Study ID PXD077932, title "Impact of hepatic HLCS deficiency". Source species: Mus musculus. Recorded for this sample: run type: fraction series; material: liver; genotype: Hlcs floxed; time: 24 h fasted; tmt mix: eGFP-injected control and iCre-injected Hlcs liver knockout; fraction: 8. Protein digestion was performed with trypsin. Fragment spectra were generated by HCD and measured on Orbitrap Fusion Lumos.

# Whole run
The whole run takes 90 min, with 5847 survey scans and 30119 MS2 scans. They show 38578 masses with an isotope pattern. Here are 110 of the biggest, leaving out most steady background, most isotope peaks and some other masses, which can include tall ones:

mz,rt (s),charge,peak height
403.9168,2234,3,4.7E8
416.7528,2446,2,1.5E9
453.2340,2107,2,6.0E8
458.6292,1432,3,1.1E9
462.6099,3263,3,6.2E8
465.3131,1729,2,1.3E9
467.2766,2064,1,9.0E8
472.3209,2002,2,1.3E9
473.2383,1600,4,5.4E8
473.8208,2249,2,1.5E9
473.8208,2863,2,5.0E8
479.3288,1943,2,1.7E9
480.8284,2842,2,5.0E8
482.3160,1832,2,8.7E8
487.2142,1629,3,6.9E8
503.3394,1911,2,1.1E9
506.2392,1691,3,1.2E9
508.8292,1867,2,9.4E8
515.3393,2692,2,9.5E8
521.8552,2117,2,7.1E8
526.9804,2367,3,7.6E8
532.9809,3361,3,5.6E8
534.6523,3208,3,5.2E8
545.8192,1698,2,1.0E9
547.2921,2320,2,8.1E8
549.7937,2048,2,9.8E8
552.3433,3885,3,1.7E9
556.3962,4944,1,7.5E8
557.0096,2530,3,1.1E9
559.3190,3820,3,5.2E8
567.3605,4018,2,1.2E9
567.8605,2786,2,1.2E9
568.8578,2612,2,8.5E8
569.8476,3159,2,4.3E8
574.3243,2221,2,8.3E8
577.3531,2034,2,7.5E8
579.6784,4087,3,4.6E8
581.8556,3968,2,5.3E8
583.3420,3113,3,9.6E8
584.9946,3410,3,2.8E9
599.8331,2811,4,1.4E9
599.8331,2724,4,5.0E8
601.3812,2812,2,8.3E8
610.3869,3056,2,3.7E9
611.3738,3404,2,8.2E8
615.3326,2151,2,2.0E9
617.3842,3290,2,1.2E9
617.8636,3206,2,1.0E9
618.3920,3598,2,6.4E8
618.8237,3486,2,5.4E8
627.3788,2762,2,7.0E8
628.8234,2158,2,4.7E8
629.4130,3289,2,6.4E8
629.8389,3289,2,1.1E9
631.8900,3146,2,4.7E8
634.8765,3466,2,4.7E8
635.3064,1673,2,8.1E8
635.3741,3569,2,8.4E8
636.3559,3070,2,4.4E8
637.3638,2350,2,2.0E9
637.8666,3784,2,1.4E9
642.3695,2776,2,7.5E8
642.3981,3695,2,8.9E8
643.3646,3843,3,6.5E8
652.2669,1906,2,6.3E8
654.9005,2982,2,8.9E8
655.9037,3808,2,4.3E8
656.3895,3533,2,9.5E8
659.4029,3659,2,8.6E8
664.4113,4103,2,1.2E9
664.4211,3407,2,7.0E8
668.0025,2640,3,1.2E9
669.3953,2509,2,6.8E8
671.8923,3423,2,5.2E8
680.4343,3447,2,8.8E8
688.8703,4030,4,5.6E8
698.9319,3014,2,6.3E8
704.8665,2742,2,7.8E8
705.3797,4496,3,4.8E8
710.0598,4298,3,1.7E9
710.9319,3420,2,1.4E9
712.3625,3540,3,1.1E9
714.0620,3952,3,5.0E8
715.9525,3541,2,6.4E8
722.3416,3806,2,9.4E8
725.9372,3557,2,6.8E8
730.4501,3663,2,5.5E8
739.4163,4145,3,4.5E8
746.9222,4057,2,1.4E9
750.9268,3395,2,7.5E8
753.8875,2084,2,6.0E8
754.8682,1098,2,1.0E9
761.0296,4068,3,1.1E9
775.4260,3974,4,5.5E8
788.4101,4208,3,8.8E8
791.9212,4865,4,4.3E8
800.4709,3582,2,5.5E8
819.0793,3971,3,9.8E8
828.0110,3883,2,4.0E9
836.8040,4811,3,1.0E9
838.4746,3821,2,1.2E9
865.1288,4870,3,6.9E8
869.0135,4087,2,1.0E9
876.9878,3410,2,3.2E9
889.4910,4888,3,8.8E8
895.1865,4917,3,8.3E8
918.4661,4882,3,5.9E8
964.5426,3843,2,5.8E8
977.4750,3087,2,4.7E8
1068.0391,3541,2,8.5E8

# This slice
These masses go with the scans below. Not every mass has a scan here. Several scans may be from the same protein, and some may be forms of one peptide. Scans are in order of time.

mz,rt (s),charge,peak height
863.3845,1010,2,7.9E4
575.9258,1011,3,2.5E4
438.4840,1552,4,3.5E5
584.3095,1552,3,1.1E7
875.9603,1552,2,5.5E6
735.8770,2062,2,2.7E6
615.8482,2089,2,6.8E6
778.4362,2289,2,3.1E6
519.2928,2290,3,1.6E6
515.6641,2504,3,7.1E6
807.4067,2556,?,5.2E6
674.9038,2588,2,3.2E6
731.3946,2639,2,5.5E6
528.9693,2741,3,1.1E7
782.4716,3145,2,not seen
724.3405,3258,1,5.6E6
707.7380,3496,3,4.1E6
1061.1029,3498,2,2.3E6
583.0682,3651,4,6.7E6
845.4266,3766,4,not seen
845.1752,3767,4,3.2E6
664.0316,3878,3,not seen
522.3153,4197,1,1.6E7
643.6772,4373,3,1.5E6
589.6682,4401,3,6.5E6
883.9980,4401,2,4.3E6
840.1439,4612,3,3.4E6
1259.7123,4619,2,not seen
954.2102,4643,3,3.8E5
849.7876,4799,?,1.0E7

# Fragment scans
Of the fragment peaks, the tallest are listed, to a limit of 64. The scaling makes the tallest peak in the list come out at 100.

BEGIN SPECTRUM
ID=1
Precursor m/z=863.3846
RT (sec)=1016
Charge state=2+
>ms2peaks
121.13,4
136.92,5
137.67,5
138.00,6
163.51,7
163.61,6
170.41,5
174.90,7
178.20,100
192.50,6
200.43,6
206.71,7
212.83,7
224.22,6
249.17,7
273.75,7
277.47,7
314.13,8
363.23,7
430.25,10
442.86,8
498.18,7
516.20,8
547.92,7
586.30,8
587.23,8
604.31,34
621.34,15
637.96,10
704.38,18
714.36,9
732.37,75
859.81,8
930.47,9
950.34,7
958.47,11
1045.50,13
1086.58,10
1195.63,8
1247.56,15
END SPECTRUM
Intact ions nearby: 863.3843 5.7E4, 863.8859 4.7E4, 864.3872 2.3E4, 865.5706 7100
Fragment ions:
430.25  b2
604.31  b4
732.37  b5
958.47  b7
1045.50  b8
1247.56  b10
586.30  b4-H2O
714.36  b5-H2O
704.38  a5
930.47  a7
314.13  int PES
516.20  int PESSD
587.23  int PESSDA
Candidate: [+229.1629]-EASSQPESSDANTSS, probability 0.90
Source protein: cAMP-dependent protein kinase inhibitor gamma (Pkig, O70139)

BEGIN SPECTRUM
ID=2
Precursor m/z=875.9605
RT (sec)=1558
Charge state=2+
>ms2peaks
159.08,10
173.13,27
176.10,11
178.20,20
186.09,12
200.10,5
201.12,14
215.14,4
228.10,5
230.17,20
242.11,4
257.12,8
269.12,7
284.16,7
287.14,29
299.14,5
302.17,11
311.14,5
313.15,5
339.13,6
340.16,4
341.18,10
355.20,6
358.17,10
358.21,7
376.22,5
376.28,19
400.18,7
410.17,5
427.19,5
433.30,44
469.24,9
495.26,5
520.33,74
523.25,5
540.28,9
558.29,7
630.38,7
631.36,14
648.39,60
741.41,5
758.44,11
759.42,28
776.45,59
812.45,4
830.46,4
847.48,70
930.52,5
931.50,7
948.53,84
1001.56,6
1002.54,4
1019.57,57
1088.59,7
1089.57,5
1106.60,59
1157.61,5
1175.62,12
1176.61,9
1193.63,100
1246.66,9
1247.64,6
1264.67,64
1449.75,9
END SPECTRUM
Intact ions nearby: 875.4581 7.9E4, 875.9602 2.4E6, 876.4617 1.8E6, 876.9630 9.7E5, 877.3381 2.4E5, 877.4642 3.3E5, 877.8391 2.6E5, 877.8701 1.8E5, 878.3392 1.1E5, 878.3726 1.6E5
Fragment ions:
376.28  y1
433.30  y2
520.33  y3
648.39  y4
776.45  y5
847.48  y6
948.53  y7
1019.57  y8
1106.60  y9
1193.63  y10
1264.67  y11
1449.75  y13
201.12  b2
302.17  b3
558.29  b6
630.38  y4-H2O
631.36  y4-NH3
758.44  y5-H2O
759.42  y5-NH3
830.46  y6-NH3
930.52  y7-H2O
931.50  y7-NH3
1001.56  y8-H2O
1002.54  y8-NH3
1088.59  y9-H2O
1089.57  y9-NH3
1175.62  y10-H2O
1176.61  y10-NH3
1246.66  y11-H2O
1247.64  y11-NH3
284.16  b3-H2O
341.18  b4-H2O
469.24  b5-H2O
540.28  b6-H2O
173.13  a2
159.08  int TG
186.09  int GQ
200.10  int QA
215.14  int LT
257.12  int QQ
269.12  int TGQ-H2O
287.14  int TGQ
358.17  int TGQA
230.17  tag ion
Candidate: SLTGQASSATAQQSGK[+229.1629], probability 0.99
Source protein: Acyl-CoA dehydrogenase family member 10 (Acad10, Q8K370)

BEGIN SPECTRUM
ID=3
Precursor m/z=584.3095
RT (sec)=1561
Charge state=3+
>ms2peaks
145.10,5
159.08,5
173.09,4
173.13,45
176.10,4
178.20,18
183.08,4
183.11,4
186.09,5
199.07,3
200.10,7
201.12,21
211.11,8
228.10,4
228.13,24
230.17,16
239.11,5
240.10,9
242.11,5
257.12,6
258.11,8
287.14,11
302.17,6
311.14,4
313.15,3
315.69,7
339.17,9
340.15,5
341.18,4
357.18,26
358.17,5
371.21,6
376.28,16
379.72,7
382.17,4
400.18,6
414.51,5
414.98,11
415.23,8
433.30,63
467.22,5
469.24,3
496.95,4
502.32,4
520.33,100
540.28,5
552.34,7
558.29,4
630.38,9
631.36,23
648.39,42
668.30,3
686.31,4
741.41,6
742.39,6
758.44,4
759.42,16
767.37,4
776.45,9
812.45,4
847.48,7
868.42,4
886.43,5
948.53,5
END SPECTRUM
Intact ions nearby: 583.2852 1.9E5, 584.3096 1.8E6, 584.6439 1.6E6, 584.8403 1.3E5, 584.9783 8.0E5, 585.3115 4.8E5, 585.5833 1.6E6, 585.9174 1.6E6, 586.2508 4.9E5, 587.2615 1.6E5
Same neutral mass as scan 2, in a different charge state and at about the same time. Recurring here: scan 2's b6, y1, y2, y3, y4, y5, y6 and y7.
Fragment ions:
376.28  y1
433.30  y2
520.33  y3
648.39  y4
776.45  y5
847.48  y6
948.53  y7
201.12  b2
302.17  b3
558.29  b6
502.32  y3-H2O
630.38  y4-H2O
631.36  y4-NH3
315.69  y4-H2O(2+)
758.44  y5-H2O
759.42  y5-NH3
379.72  y5-H2O(2+)
183.11  b2-H2O
341.18  b4-H2O
469.24  b5-H2O
540.28  b6-H2O
886.43  b10-H2O
173.13  a2
145.10  int AT-CO
159.08  int TG
173.09  int AT
186.09  int GQ
200.10  int QA
257.12  int QQ
287.14  int TGQ
358.17  int TGQA
230.17  tag ion
Candidate: SLTGQASSATAQQSGK[+229.1629], probability 0.99
Source protein: Acyl-CoA dehydrogenase family member 10 (Acad10, Q8K370)

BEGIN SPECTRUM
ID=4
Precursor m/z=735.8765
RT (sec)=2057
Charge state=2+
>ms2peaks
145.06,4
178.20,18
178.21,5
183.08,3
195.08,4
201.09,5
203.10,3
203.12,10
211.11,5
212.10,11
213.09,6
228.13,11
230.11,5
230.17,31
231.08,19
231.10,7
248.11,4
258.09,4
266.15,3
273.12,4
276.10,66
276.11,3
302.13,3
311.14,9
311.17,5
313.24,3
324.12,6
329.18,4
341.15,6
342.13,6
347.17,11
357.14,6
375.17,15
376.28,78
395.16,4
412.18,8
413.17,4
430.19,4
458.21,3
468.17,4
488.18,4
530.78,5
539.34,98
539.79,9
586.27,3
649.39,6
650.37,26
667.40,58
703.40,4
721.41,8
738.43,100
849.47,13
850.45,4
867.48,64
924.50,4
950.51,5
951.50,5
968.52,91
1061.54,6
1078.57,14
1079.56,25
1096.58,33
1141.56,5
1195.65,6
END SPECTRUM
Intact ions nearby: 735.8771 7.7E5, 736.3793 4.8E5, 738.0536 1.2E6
Fragment ions:
376.28  y1
539.34  y2
667.40  y3
738.43  y4
867.48  y5
968.52  y6
1096.58  y7
1195.65  y8
145.06  b2
276.10  b3
375.17  b4
649.39  y3-H2O
650.37  y3-NH3
721.41  y4-NH3
849.47  y5-H2O
850.45  y5-NH3
950.51  y6-H2O
951.50  y6-NH3
1078.57  y7-H2O
1079.56  y7-NH3
539.79  y7-H2O(2+)
258.09  b3-H2O
586.27  b6-H2O
248.11  a3
347.17  a4
183.08  int EA-H2O
201.09  int EA
203.10  int TE-CO
212.10  int QT-H2O
213.09  int TE-H2O
228.13  int VQ
230.11  int QT
231.10  int TE
302.13  int TEA
311.17  int VQT-H2O
329.18  int VQT
430.19  int QTEA
230.17  tag ion
Candidate: SGMVQTEAQYK[+229.1629], probability 0.99
Source protein: Tyrosine-protein phosphatase non-receptor type 6 (Ptpn6, P29351)

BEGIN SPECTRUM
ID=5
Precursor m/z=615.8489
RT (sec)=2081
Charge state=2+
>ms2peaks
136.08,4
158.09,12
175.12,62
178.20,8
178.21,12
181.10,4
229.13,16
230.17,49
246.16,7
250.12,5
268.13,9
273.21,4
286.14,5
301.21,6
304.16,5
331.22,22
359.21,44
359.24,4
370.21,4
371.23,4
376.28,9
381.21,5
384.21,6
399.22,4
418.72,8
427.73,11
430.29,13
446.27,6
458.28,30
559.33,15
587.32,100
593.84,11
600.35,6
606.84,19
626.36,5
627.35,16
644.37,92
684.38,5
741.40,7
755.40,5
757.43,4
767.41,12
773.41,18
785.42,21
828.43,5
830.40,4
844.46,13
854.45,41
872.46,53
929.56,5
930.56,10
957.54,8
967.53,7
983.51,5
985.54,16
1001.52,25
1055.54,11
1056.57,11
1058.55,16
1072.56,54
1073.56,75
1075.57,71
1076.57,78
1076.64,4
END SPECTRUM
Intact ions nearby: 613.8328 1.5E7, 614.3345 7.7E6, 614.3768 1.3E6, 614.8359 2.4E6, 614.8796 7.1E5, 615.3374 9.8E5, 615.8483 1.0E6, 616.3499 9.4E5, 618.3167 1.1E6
Fragment ions:
175.12  y1
246.16  y2
359.24  y3
446.27  y4
644.37  y6
773.41  y7
359.21  b1
458.28  b2
587.32  b3
684.38  b4
785.42  b5
872.46  b6
985.54  b7
158.09  y1-NH3
229.13  y2-NH3
626.36  y6-H2O
627.35  y6-NH3
755.40  y7-H2O
767.41  b5-H2O
854.45  b6-H2O
967.53  b7-H2O
331.22  a1
430.29  a2
559.33  a3
757.43  a5
844.46  a6
957.54  a7
606.84  prec-H2O(2+)
268.13  int PTS-H2O
286.14  int PTS
399.22  int PTSI
230.17  tag ion
Candidate: [+229.1629]-EVEPTSIAR, probability 0.99
Source protein: Protein AMBP (Ambp, Q07456)

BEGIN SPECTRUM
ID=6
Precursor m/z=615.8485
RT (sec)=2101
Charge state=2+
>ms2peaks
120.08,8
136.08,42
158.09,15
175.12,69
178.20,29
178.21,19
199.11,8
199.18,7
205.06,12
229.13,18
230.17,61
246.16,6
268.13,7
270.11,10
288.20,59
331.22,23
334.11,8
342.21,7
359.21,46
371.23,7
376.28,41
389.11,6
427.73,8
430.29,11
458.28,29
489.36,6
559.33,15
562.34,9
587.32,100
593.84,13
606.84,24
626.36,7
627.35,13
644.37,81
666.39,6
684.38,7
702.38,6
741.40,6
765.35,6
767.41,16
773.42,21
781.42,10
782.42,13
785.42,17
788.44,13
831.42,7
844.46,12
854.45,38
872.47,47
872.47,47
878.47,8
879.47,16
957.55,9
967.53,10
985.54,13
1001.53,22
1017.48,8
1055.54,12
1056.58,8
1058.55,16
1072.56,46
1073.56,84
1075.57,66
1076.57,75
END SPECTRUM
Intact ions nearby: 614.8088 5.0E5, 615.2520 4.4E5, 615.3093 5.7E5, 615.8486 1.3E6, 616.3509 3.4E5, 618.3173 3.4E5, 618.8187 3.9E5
The same precursor as scan 5 and at about the same time. Recurring here: that scan's b3, b4, b5, b7, y1, y2, y6 and y7.
Fragment ions:
175.12  y1
246.16  y2
644.37  y6
773.42  y7
359.21  b1
458.28  b2
587.32  b3
684.38  b4
785.42  b5
985.54  b7
1056.58  b8
158.09  y1-NH3
229.13  y2-NH3
342.21  y3-NH3
626.36  y6-H2O
627.35  y6-NH3
767.41  b5-H2O
854.45  b6-H2O
967.53  b7-H2O
331.22  a1
430.29  a2
559.33  a3
957.55  a7
606.84  prec-H2O(2+)
199.11  int PT
230.17  tag ion
Candidate: [+229.1629]-EVEPTSIAR, probability 0.99
Source protein: Protein AMBP (Ambp, Q07456)

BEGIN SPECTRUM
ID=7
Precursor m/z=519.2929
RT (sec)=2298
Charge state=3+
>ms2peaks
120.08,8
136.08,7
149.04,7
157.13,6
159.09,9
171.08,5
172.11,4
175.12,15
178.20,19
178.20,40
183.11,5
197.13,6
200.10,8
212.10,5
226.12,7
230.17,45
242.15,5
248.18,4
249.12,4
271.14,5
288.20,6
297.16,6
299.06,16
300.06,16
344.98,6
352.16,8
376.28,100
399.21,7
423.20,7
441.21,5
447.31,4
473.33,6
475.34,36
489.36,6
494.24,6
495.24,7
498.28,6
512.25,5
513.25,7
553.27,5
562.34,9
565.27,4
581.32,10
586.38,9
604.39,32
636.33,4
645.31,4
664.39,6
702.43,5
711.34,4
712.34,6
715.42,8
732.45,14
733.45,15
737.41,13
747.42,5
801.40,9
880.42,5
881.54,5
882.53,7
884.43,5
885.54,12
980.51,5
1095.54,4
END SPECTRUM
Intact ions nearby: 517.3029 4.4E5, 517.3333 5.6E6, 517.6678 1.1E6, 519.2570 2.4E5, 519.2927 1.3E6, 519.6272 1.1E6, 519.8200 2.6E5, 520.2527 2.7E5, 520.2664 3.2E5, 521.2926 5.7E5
Fragment ions:
376.28  y1
475.34  y2
604.39  y3
732.45  y4
441.21  b6
512.25  b7
711.34  b9
586.38  y3-H2O
715.42  y4-NH3
352.16  b5-H2O
423.20  b6-H2O
494.24  b7-H2O
565.27  b8-H2O
200.10  int GAA
212.10  int GPG
226.12  int PGA
271.14  int AAQ
297.16  int PGAA
230.17  tag ion
Candidate: ASGPGAAAQIQEVK[+229.1629], probability 0.99
Source protein: Band 3 anion transport protein (Slc4a1, P04919)

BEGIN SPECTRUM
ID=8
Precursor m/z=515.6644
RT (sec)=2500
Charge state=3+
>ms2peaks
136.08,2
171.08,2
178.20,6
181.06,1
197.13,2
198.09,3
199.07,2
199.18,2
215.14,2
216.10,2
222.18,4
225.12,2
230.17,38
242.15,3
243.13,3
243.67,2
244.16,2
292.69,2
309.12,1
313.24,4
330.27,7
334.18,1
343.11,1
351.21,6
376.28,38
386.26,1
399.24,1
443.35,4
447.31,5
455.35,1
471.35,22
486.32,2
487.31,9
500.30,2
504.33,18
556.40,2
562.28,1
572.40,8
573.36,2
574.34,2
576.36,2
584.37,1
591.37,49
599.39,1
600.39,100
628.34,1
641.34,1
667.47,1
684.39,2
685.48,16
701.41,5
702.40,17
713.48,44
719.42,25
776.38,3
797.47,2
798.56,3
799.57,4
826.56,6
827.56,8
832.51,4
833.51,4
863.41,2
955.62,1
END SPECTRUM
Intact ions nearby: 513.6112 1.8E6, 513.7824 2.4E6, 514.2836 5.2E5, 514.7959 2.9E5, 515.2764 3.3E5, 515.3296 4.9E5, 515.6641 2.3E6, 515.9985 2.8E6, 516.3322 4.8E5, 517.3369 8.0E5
Fragment ions:
376.28  y1
504.33  y2
591.37  y3
719.42  y4
832.51  y5
471.35  b2
600.39  b3
713.48  b4
826.56  b5
486.32  y2-H2O
487.31  y2-NH3
244.16  y2-NH3(2+)
573.36  y3-H2O
574.34  y3-NH3
701.41  y4-H2O
702.40  y4-NH3
351.21  y4-H2O(2+)
576.36  b8-H2O(2+)
330.27  a1
443.35  a2
572.40  a3
685.48  a4
798.56  a5
198.09  int QS-H2O
215.14  int LE-CO
216.10  int QS
225.12  int LE-H2O
242.15  int IQ
243.13  int LE
230.17  tag ion
833.51  y5+i
Candidate: K[+229.1629]LEIIQSQK[+229.1629], probability 0.90; [+229.1629]-KLEIIQSQK[+229.1629], probability 0.05
Source protein: Tyrosine-protein phosphatase non-receptor type 6 (Ptpn6, P29351)

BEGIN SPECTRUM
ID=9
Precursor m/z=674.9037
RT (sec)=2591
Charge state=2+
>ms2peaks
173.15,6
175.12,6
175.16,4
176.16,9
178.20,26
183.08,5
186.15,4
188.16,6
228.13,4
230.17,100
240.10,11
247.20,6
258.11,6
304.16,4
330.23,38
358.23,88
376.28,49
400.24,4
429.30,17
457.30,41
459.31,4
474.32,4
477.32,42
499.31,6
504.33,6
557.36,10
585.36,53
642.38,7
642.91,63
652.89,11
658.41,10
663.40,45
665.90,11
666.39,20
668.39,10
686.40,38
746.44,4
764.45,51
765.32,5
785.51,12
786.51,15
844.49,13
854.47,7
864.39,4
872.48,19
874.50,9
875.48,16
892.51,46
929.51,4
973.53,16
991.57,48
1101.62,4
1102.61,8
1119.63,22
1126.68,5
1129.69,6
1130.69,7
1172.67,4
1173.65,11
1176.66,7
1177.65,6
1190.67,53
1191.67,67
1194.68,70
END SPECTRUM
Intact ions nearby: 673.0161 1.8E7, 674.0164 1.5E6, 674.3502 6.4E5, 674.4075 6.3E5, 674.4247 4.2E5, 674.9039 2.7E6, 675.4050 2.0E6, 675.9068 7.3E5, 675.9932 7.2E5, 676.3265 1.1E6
Fragment ions:
376.28  y1
477.32  y2
663.40  y3
764.45  y4
892.51  y5
991.57  y6
358.23  b1
457.30  b2
585.36  b3
686.40  b4
872.48  b5
973.53  b6
459.31  y2-H2O
746.44  y4-H2O
874.50  y5-H2O
875.48  y5-NH3
668.39  b4-H2O
854.47  b5-H2O
330.23  a1
429.30  a2
557.36  a3
658.41  a4
844.49  a5
665.90  prec-H2O(2+)
666.39  prec-NH3(2+)
228.13  int VQ
230.17  tag ion
Candidate: [+229.1629]-QVQTWTK[+229.1629], probability 0.99
Source protein: Acyl-CoA dehydrogenase family member 10 (Acad10, Q8K370)

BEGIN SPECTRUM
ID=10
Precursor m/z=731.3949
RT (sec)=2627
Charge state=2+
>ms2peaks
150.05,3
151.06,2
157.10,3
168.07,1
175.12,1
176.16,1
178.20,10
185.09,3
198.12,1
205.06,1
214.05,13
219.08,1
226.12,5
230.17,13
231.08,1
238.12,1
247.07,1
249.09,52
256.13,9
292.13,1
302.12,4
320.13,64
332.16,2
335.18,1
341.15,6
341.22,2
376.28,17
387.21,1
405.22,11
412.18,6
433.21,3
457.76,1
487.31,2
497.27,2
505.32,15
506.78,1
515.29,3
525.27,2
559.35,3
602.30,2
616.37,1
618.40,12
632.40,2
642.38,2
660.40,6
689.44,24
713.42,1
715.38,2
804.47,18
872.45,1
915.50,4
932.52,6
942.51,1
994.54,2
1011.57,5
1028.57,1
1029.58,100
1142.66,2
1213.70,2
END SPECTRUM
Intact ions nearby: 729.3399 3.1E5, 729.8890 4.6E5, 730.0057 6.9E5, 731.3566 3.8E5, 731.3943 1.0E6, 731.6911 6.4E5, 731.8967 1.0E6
Fragment ions:
376.28  y1
505.32  y2
618.40  y3
689.44  y4
804.47  y5
932.52  y6
1029.58  y7
515.29  y7(2+)
1142.66  y8
1213.70  y9
249.09  b2
320.13  b3
433.21  b4
487.31  y2-H2O
915.50  y6-NH3
457.76  y6-H2O(2+)
1011.57  y7-H2O
506.78  y7-NH3(2+)
185.09  b2-CH4SO
231.08  b2-H2O
256.13  b3-CH4SO
302.12  b3-H2O
292.13  a3
405.22  a4
198.12  int PQ-CO
219.08  int M[+15.9949]A
226.12  int PQ
332.16  int M[+15.9949]AI
341.15  int PQD
412.18  int PQDA
525.27  int PQDAL
230.17  tag ion
Candidate: TM[+15.9949]AIPQDALEK[+229.1629], probability 0.99
Source protein: Acyl-CoA dehydrogenase family member 10 (Acad10, Q8K370)

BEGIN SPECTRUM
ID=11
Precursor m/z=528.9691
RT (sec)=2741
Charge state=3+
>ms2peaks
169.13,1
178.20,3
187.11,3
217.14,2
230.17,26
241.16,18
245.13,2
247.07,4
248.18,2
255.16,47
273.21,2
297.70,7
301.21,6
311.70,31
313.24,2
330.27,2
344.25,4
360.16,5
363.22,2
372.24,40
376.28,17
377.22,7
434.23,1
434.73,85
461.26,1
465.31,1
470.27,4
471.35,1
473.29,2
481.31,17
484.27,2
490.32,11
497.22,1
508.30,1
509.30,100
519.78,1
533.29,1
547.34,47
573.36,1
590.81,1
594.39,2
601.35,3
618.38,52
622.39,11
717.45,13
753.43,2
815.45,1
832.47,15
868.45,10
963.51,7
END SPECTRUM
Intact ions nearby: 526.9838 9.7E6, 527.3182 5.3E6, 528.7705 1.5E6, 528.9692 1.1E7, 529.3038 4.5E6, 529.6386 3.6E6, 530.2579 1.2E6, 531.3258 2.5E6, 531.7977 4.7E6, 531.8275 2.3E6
Fragment ions:
376.28  y1
490.32  y2
547.34  y3
618.38  y4
717.45  y5
832.47  y6
963.51  y7
301.21  b1
372.24  b2
509.30  b3
255.16  b3(2+)
622.39  b4
311.70  b4(2+)
753.43  b5
377.22  b5(2+)
868.45  b6
434.73  b6(2+)
484.27  b7(2+)
519.78  b8(2+)
473.29  y2-NH3
601.35  y4-NH3
815.45  y6-NH3
273.21  a1
344.25  a2
481.31  a3
594.39  a4
217.14  int LM-CO
245.13  int LM
247.07  int MD
360.16  int LMD
497.22  int HLMD
230.17  tag ion
Candidate: [+229.1629]-AAHLMDVAGNK[+229.1629], probability 0.99
Source protein: Acyl-CoA dehydrogenase family member 10 (Acad10, Q8K370)

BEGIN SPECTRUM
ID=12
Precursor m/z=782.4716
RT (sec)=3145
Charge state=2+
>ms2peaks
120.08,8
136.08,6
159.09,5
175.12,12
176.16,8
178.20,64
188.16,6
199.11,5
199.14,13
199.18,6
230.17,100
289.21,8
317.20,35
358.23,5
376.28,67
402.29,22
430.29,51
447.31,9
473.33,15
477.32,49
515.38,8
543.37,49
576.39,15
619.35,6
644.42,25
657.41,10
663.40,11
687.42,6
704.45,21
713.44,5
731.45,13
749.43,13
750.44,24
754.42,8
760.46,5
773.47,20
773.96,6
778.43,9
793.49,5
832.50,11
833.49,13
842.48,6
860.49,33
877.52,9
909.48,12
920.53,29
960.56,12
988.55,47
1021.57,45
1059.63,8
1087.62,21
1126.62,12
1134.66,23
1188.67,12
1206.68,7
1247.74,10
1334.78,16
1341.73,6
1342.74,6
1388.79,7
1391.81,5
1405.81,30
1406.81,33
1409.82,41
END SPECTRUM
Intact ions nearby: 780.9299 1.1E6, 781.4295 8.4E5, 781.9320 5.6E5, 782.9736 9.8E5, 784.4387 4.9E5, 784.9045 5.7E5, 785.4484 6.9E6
Fragment ions:
376.28  y1
477.32  y2
576.39  y3
704.45  y4
833.49  y5
920.53  y6
1021.57  y7
1134.66  y8
1247.74  y9
317.20  b1
430.29  b2
543.37  b3
644.42  b4
731.45  b5
860.49  b6
988.55  b7
1087.62  b8
1188.67  b9
687.42  y4-NH3
713.44  b5-H2O
842.48  b6-H2O
289.21  a1
402.29  a2
515.38  a3
832.50  a6
960.56  a7
1059.63  a8
773.47  prec-H2O(2+)
773.96  prec-NH3(2+)
230.17  tag ion
Candidate: [+229.1629]-SLLTSEQVTK[+229.1629], probability 0.99
Source protein: Acyl-CoA dehydrogenase family member 10 (Acad10, Q8K370)

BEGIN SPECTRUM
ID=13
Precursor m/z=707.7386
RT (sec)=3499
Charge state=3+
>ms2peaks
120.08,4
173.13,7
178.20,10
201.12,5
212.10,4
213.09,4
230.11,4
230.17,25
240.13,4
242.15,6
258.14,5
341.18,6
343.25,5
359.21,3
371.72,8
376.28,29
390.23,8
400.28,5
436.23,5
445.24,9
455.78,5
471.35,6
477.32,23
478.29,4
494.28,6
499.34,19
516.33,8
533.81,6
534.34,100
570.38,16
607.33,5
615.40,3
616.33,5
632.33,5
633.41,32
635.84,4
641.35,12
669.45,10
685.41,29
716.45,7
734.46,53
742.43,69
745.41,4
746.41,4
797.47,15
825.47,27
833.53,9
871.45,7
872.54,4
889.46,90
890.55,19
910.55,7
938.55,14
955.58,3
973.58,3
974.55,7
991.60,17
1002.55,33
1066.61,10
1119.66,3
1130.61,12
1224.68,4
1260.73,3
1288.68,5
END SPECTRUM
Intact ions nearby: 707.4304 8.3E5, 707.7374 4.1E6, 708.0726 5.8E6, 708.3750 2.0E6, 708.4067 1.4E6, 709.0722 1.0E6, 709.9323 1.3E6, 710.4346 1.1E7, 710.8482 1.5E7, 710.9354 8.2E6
Fragment ions:
376.28  y1
477.32  y2
534.34  y3
633.41  y4
734.46  y5
833.53  y6
890.55  y7
991.60  y8
1119.66  y9
343.25  b1
400.28  b2
499.34  b3
570.38  b4
685.41  b5
742.43  b6
889.46  b7
1002.55  b8
1130.61  b9
1288.68  b11
516.33  y3-H2O
615.40  y4-H2O
716.45  y5-H2O
872.54  y7-H2O
973.58  y8-H2O
825.47  b7-CH4SO
871.45  b7-H2O
938.55  b8-CH4SO
1066.61  b9-CH4SO
1224.68  b11-CH4SO
471.35  a3
974.55  a8
173.13  int VT-CO
201.12  int VT
212.10  int QT-H2O
230.11  int QT
240.13  int TGV-H2O
242.15  int LQ
258.14  int TGV
230.17  tag ion
Candidate: [+229.1629]-LGVADGM[+15.9949]LQTGVTVGTK[+229.1629], probability 0.99
Source protein: NAD(P)H oxidoreductase RTN4IP1, mitochondrial (Rtn4ip1, Q924D0)

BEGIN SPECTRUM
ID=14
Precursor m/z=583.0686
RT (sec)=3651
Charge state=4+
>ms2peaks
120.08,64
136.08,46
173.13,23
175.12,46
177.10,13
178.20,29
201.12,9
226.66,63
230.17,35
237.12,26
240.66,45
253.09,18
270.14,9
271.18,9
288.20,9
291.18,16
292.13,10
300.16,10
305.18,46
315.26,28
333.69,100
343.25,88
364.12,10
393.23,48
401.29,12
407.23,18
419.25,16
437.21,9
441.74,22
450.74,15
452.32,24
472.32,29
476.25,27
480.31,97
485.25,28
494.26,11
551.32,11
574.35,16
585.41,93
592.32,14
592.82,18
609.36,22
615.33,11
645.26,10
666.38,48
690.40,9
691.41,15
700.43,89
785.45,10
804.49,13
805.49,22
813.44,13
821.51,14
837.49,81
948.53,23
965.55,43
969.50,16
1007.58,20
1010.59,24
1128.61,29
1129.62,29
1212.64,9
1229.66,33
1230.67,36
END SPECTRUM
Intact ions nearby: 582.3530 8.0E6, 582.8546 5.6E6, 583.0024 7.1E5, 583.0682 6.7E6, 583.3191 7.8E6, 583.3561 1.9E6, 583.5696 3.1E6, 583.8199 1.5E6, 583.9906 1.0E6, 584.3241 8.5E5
Fragment ions:
175.12  y1
288.20  y2
401.29  y3
472.32  y4
585.41  y5
700.43  y6
837.49  y7
419.25  y7(2+)
965.55  y8
1128.61  y9
1229.66  y10
615.33  y10(2+)
343.25  b1
480.31  b2
240.66  b2(2+)
609.36  b3
305.18  b3(2+)
666.38  b4
333.69  b4(2+)
813.44  b5
407.23  b5(2+)
450.74  b6(2+)
494.26  b7(2+)
271.18  y2-NH3
948.53  y8-NH3
1212.64  y10-NH3
441.74  b6-H2O(2+)
969.50  b7-H2O
485.25  b7-H2O(2+)
592.32  b9-H2O(2+)
315.26  a1
452.32  a2
785.45  a5
173.13  int SI-CO
201.12  int SI
253.09  int HD
292.13  int YQ
300.16  int DLA
437.21  int HDLA
120.08  imm. F
136.08  imm. Y
230.17  tag ion
592.82  b9-H2O(2+)+i
1129.62  y9+i
1230.67  y10+i
Candidate: [+229.1629]-LHEGFSSITYQHDLALLR, probability 0.99
Source protein: Coagulation factor XII (F12, Q80YC5)

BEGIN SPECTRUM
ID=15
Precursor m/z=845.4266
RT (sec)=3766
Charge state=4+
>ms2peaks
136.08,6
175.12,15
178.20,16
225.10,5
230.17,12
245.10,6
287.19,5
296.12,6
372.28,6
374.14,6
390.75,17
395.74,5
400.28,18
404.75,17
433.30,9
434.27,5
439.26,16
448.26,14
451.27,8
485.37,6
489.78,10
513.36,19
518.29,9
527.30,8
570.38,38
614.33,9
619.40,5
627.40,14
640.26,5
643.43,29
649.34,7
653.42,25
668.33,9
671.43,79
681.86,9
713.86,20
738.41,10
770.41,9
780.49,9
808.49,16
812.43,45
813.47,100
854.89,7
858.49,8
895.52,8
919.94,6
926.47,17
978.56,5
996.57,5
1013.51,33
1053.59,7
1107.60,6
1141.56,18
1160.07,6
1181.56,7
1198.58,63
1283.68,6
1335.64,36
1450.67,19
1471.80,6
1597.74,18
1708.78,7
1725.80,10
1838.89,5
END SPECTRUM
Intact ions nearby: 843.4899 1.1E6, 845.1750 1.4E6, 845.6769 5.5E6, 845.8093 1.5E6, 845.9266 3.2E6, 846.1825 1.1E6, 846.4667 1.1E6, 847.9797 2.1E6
Fragment ions:
175.12  y1
451.27  y3
614.33  y4
812.43  y6
926.47  y7
1013.51  y8
1141.56  y9
1198.58  y10
1335.64  y11
668.33  y11(2+)
1450.67  y12
1597.74  y13
1725.80  y14
1838.89  y15
919.94  y15(2+)
287.19  b1
400.28  b2
513.36  b3
570.38  b4
671.43  b5
808.49  b6
404.75  b6(2+)
895.52  b7
448.26  b7(2+)
996.57  b8
1053.59  b9
527.30  b9(2+)
649.34  b11(2+)
713.86  b12(2+)
770.41  b13(2+)
1181.56  y10-NH3
1708.78  y14-NH3
854.89  y14-NH3(2+)
653.42  b5-H2O
395.74  b6-H2O(2+)
439.26  b7-H2O(2+)
978.56  b8-H2O
489.78  b8-H2O(2+)
518.29  b9-H2O(2+)
372.28  a2
485.37  a3
643.43  a5
780.49  a6
225.10  int HS
245.10  int PM[+15.9949]
374.14  int PM[+15.9949]E
136.08  imm. Y
230.17  tag ion
Candidate: [+229.1629]-GLLGTHSTGPM[+15.9949]ELLQFDHGQSNPTYYIR with an M+1 precursor, probability 0.95
Source protein: Acyl-CoA dehydrogenase family member 10 (Acad10, Q8K370)

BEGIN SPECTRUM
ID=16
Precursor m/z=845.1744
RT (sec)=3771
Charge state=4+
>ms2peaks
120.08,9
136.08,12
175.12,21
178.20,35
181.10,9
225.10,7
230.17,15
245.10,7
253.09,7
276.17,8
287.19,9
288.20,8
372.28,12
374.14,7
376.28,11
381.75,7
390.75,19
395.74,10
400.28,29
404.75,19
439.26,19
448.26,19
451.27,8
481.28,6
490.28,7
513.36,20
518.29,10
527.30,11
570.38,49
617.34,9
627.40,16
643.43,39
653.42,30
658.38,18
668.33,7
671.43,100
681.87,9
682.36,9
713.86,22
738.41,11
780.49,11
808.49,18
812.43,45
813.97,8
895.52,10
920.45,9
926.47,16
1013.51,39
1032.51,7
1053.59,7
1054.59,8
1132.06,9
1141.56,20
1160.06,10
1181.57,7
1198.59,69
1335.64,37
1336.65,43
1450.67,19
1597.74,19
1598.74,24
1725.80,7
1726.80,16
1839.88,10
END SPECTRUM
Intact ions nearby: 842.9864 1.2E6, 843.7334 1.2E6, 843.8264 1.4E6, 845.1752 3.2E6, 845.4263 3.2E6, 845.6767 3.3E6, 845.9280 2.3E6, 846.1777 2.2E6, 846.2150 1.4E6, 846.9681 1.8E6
Fragment ions:
175.12  y1
288.20  y2
451.27  y3
812.43  y6
926.47  y7
1013.51  y8
1141.56  y9
1198.59  y10
1335.64  y11
668.33  y11(2+)
1450.67  y12
1597.74  y13
1725.80  y14
287.19  b1
400.28  b2
513.36  b3
570.38  b4
671.43  b5
808.49  b6
404.75  b6(2+)
895.52  b7
448.26  b7(2+)
1053.59  b9
527.30  b9(2+)
713.86  b12(2+)
1181.57  y10-NH3
653.42  b5-H2O
395.74  b6-H2O(2+)
439.26  b7-H2O(2+)
518.29  b9-H2O(2+)
372.28  a2
643.43  a5
780.49  a6
225.10  int HS
245.10  int PM[+15.9949]
253.09  int DH
374.14  int PM[+15.9949]E
120.08  imm. F
136.08  imm. Y
230.17  tag ion
1054.59  b9+i
1336.65  y11+i
1598.74  y13+i
Candidate: [+229.1629]-GLLGTHSTGPM[+15.9949]ELLQFDHGQSNPTYYIR, probability 0.99
Source protein: Acyl-CoA dehydrogenase family member 10 (Acad10, Q8K370)

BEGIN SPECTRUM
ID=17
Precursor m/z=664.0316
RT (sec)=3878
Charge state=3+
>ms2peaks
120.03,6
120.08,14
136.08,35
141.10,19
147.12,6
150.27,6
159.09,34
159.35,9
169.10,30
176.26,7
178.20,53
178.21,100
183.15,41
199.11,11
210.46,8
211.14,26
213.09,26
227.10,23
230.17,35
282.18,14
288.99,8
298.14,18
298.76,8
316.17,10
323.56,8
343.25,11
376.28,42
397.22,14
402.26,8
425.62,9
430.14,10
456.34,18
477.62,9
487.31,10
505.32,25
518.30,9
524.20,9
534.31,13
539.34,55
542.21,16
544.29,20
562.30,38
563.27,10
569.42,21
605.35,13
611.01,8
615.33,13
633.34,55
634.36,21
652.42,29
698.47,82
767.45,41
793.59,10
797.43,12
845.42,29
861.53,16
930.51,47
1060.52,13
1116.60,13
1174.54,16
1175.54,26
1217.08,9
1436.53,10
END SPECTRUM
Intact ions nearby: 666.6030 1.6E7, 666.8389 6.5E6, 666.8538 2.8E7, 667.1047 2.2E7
Fragment ions:
376.28  y1
505.32  y2
634.36  y3
797.43  y4
343.25  b1
456.34  b2
569.42  b3
698.47  b4
861.53  b5
487.31  y2-H2O
136.08  imm. Y
230.17  tag ion
Candidate: [+229.1629]-LLLEYTGSSYEEK[+229.1629], probability 0.99
Source protein: Glutathione S-transferase Mu 4 (Gstm4, Q8R5I6)

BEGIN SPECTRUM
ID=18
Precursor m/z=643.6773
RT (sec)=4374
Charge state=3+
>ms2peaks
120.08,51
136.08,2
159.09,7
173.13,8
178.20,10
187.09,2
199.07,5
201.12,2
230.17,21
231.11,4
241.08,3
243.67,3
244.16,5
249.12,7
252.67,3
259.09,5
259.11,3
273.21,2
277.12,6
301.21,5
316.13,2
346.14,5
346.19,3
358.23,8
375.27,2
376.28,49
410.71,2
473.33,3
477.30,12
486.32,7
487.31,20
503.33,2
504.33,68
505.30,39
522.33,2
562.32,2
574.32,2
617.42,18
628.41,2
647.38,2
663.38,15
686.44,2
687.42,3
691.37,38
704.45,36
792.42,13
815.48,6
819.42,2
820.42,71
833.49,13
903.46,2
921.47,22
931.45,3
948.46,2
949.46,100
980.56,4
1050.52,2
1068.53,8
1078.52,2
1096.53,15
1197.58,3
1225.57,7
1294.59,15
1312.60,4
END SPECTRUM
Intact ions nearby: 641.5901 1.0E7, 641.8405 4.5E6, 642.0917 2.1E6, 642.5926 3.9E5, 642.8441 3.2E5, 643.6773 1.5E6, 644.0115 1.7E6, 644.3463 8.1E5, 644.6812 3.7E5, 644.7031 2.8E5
Fragment ions:
376.28  y1
504.33  y2
252.67  y2(2+)
617.42  y3
704.45  y4
833.49  y5
980.56  y6
301.21  b1
358.23  b2
505.30  b3
691.37  b4
820.42  b5
949.46  b6
1096.53  b7
1225.57  b8
1312.60  b9
486.32  y2-H2O
487.31  y2-NH3
244.16  y2-NH3(2+)
686.44  y4-H2O
687.42  y4-NH3
815.48  y5-H2O
931.45  b6-H2O
1078.52  b7-H2O
1294.59  b9-H2O
273.21  a1
477.30  a3
663.38  a4
792.42  a5
921.47  a6
1068.53  a7
1197.58  a8
173.13  int SL-CO
201.12  int SL
241.08  int EE-H2O
249.12  int EF-CO
259.09  int EE
259.11  int EF-H2O
277.12  int EF
316.13  int WE
120.08  imm. F
159.09  imm. W
230.17  tag ion
Candidate: [+229.1629]-AGFWEEFESLQK[+229.1629], probability 0.99
Source protein: Tyrosine-protein phosphatase non-receptor type 6 (Ptpn6, P29351)

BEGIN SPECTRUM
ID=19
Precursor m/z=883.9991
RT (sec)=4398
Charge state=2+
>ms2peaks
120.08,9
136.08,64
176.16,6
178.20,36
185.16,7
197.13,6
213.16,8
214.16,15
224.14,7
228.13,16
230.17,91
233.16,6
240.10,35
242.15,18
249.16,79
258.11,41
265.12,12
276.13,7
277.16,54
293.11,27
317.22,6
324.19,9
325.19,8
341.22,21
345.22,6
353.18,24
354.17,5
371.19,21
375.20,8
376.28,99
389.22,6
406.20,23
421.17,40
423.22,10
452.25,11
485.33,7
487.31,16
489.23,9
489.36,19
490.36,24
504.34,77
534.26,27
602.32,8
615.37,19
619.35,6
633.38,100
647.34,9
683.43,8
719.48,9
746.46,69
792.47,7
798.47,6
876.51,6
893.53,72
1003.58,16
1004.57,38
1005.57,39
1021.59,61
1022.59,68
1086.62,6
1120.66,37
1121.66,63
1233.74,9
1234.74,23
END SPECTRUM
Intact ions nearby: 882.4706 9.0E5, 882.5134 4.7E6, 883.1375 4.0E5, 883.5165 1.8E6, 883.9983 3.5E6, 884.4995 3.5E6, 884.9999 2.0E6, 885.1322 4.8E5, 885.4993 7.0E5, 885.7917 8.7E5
Fragment ions:
376.28  y1
504.34  y2
633.38  y3
746.46  y4
893.53  y5
1021.59  y6
1120.66  y7
1233.74  y8
277.16  b2
406.20  b3
534.26  b4
647.34  b5
487.31  y2-NH3
615.37  y3-H2O
876.51  y5-NH3
1003.58  y6-H2O
1004.57  y6-NH3
249.16  a2
619.35  a5
185.16  int LV-CO
213.16  int LV
214.16  int QL-CO
228.13  int VQ
240.10  int EQ-H2O
242.15  int QL
258.11  int EQ
265.12  int YE-CO
276.13  int QF
293.11  int YE
341.22  int QLV
353.18  int EQL-H2O
371.19  int EQL
375.20  int VQF
389.22  int QFI
421.17  int YEQ
120.08  imm. F
136.08  imm. Y
230.17  tag ion
1005.57  y6-NH3+i
1022.59  y6+i
Candidate: LYEQLVQFIEQK[+229.1629], probability 0.99
Source protein: Acyl-CoA dehydrogenase family member 10 (Acad10, Q8K370)

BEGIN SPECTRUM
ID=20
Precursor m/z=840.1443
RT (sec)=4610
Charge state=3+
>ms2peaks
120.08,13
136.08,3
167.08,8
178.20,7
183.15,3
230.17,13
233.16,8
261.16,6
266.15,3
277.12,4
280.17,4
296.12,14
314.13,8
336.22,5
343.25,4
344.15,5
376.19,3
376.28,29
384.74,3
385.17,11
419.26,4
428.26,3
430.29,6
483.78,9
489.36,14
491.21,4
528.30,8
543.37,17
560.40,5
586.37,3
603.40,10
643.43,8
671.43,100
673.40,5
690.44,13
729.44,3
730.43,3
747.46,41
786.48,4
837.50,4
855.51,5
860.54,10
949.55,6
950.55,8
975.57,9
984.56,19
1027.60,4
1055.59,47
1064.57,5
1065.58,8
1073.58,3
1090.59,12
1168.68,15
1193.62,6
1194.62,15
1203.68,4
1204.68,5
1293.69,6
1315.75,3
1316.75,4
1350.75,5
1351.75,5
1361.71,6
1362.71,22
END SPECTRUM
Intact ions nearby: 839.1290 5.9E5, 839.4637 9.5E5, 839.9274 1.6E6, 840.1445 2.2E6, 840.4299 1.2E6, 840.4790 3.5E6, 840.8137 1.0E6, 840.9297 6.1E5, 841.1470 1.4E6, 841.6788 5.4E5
Fragment ions:
376.28  y1
489.36  y2
603.40  y3
690.44  y4
747.46  y5
860.54  y6
975.57  y7
1090.59  y8
1203.68  y9
1350.75  y10
343.25  b1
430.29  b2
543.37  b3
671.43  b4
855.51  b6
984.56  b7
1055.59  b8
1168.68  b9
1315.75  b10
586.37  y3-NH3
729.44  y5-H2O
730.43  y5-NH3
1073.58  y8-NH3
837.50  b6-H2O
643.43  a4
1027.60  a8
233.16  int IF-CO
261.16  int IF
296.12  int PSE-H2O
314.13  int PSE
344.15  int LDD
376.19  int FLD
385.17  int PSEA
491.21  int FLDD
120.08  imm. F
230.17  tag ion
1204.68  y9+i
1316.75  b10+i
1351.75  y10+i
Candidate: [+229.1629]-LSLQPSEAIFLDDLGSNLK[+229.1629], probability 0.99
Source protein: Acyl-CoA dehydrogenase family member 10 (Acad10, Q8K370)

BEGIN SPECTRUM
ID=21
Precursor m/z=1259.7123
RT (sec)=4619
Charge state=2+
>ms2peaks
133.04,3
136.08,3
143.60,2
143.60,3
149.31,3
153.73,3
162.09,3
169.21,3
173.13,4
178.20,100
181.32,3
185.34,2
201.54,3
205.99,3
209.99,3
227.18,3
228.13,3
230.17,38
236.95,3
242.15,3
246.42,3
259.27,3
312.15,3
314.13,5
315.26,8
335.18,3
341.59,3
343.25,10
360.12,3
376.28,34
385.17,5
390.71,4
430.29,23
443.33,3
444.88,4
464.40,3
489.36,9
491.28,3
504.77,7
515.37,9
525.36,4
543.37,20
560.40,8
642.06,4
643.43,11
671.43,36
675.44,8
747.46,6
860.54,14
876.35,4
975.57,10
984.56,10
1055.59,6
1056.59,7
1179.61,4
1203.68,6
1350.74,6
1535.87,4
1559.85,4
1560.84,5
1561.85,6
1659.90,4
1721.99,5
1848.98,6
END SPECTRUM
Same neutral mass as scan 20, at another charge and at about the same time. Recurring here: that scan's b8, y1, y2, y5, y6, y7, y9 and y10.
Fragment ions:
376.28  y1
489.36  y2
747.46  y5
860.54  y6
975.57  y7
1203.68  y9
1350.74  y10
343.25  b1
430.29  b2
543.37  b3
671.43  b4
984.56  b7
1055.59  b8
525.36  b3-H2O
315.26  a1
515.37  a3
643.43  a4
314.13  int PSE
385.17  int PSEA
230.17  tag ion
1056.59  b8+i
Candidate: [+229.1629]-LSLQPSEAIFLDDLGSNLK[+229.1629], probability 0.99
Source protein: Acyl-CoA dehydrogenase family member 10 (Acad10, Q8K370)

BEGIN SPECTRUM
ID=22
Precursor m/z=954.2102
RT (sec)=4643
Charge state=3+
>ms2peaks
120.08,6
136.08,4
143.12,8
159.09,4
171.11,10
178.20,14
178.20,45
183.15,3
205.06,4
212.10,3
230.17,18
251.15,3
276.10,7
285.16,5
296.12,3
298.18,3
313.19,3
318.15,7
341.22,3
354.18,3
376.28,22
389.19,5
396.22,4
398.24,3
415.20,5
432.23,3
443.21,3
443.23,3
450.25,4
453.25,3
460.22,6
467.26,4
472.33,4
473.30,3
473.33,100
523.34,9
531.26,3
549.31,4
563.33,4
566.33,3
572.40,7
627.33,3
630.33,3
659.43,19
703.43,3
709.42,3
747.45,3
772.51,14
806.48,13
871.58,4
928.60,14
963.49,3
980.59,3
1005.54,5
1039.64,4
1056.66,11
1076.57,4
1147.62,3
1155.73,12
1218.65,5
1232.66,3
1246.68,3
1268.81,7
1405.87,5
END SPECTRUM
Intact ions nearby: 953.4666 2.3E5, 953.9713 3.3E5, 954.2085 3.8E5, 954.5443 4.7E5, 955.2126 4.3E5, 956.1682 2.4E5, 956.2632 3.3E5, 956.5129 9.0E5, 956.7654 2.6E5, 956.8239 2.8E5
Fragment ions:
376.28  y1
473.33  y2
572.40  y3
659.43  y4
772.51  y5
871.58  y6
928.60  y7
1056.66  y8
1155.73  y9
1268.81  y10
1405.87  y11
703.43  y11(2+)
980.59  y16(2+)
171.11  b2
341.22  b4
630.33  b7
1039.64  y8-NH3
566.33  b7-CH4SO
143.12  a2
205.06  int GM[+15.9949]
251.15  int HL
276.10  int GM[+15.9949]A
285.16  int VQG
313.19  int LAQ
318.15  int LGM[+15.9949]
389.19  int LGM[+15.9949]A
398.24  int LVQG
443.21  int AEEL
450.25  int LAQH
230.17  tag ion
Candidate: AVLGM[+15.9949]AAAAEELLAQHLVQGVISVPK[+229.1629], probability 0.99
Source protein: Glycerate kinase (Glyctk, Q8QZY2)

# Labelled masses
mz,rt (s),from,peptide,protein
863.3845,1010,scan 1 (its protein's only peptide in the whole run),[+229.1629]-EASSQPESSDANTSS,Pkig (rests on one peptide)
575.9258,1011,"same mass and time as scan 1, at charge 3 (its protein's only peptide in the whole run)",[+229.1629]-EASSQPESSDANTSS,Pkig (rests on one peptide)
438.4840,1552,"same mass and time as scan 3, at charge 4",SLTGQASSATAQQSGK[+229.1629],Acad10
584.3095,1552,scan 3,SLTGQASSATAQQSGK[+229.1629],Acad10
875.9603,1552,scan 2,SLTGQASSATAQQSGK[+229.1629],Acad10
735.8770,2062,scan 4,SGMVQTEAQYK[+229.1629],Ptpn6
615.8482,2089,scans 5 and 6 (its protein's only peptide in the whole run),[+229.1629]-EVEPTSIAR,Ambp (rests on one peptide)
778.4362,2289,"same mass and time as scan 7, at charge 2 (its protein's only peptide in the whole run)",ASGPGAAAQIQEVK[+229.1629],Slc4a1 (rests on one peptide)
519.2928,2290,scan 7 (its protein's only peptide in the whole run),ASGPGAAAQIQEVK[+229.1629],Slc4a1 (rests on one peptide)
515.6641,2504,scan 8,K[+229.1629]LEIIQSQK[+229.1629] (site uncertain),Ptpn6
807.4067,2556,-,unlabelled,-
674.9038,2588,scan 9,[+229.1629]-QVQTWTK[+229.1629],Acad10
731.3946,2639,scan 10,TM[+15.9949]AIPQDALEK[+229.1629],Acad10
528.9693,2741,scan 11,[+229.1629]-AAHLMDVAGNK[+229.1629],Acad10
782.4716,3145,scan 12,[+229.1629]-SLLTSEQVTK[+229.1629],Acad10
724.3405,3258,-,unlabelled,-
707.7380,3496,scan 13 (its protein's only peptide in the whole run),[+229.1629]-LGVADGM[+15.9949]LQTGVTVGTK[+229.1629],Rtn4ip1 (rests on one peptide)
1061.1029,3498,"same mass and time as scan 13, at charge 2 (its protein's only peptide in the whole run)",[+229.1629]-LGVADGM[+15.9949]LQTGVTVGTK[+229.1629],Rtn4ip1 (rests on one peptide)
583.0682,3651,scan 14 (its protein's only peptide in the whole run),[+229.1629]-LHEGFSSITYQHDLALLR,F12 (rests on one peptide)
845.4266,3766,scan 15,[+229.1629]-GLLGTHSTGPM[+15.9949]ELLQFDHGQSNPTYYIR with an M+1 precursor,Acad10
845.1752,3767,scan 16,[+229.1629]-GLLGTHSTGPM[+15.9949]ELLQFDHGQSNPTYYIR,Acad10
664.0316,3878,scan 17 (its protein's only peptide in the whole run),[+229.1629]-LLLEYTGSSYEEK[+229.1629],Gstm4 (rests on one peptide)
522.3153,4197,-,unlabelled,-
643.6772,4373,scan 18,[+229.1629]-AGFWEEFESLQK[+229.1629],Ptpn6
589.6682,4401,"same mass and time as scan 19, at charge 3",LYEQLVQFIEQK[+229.1629],Acad10
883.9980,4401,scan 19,LYEQLVQFIEQK[+229.1629],Acad10
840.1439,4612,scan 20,[+229.1629]-LSLQPSEAIFLDDLGSNLK[+229.1629],Acad10
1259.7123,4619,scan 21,[+229.1629]-LSLQPSEAIFLDDLGSNLK[+229.1629],Acad10
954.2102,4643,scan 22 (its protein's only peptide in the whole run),AVLGM[+15.9949]AAAAEELLAQHLVQGVISVPK[+229.1629],Glyctk (rests on one peptide)
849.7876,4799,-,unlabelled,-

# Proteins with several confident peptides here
- Scans 2, 3, 9, 10, 11, 12, 15, 16, 19, 20 and 21: 8 peptides of Acyl-CoA dehydrogenase family member 10 (Acad10, Q8K370). These scans cover residues 124-133, 201-219, 262-272, 276-303, 421-427, 569-584, 666-677 and 977-987 of its 1069 residues.
- Scans 4, 8 and 18: 3 peptides of Tyrosine-protein phosphatase non-receptor type 6 (Ptpn6, P29351). These scans cover residues 242-253, 496-506 and 522-530 of its 595 residues.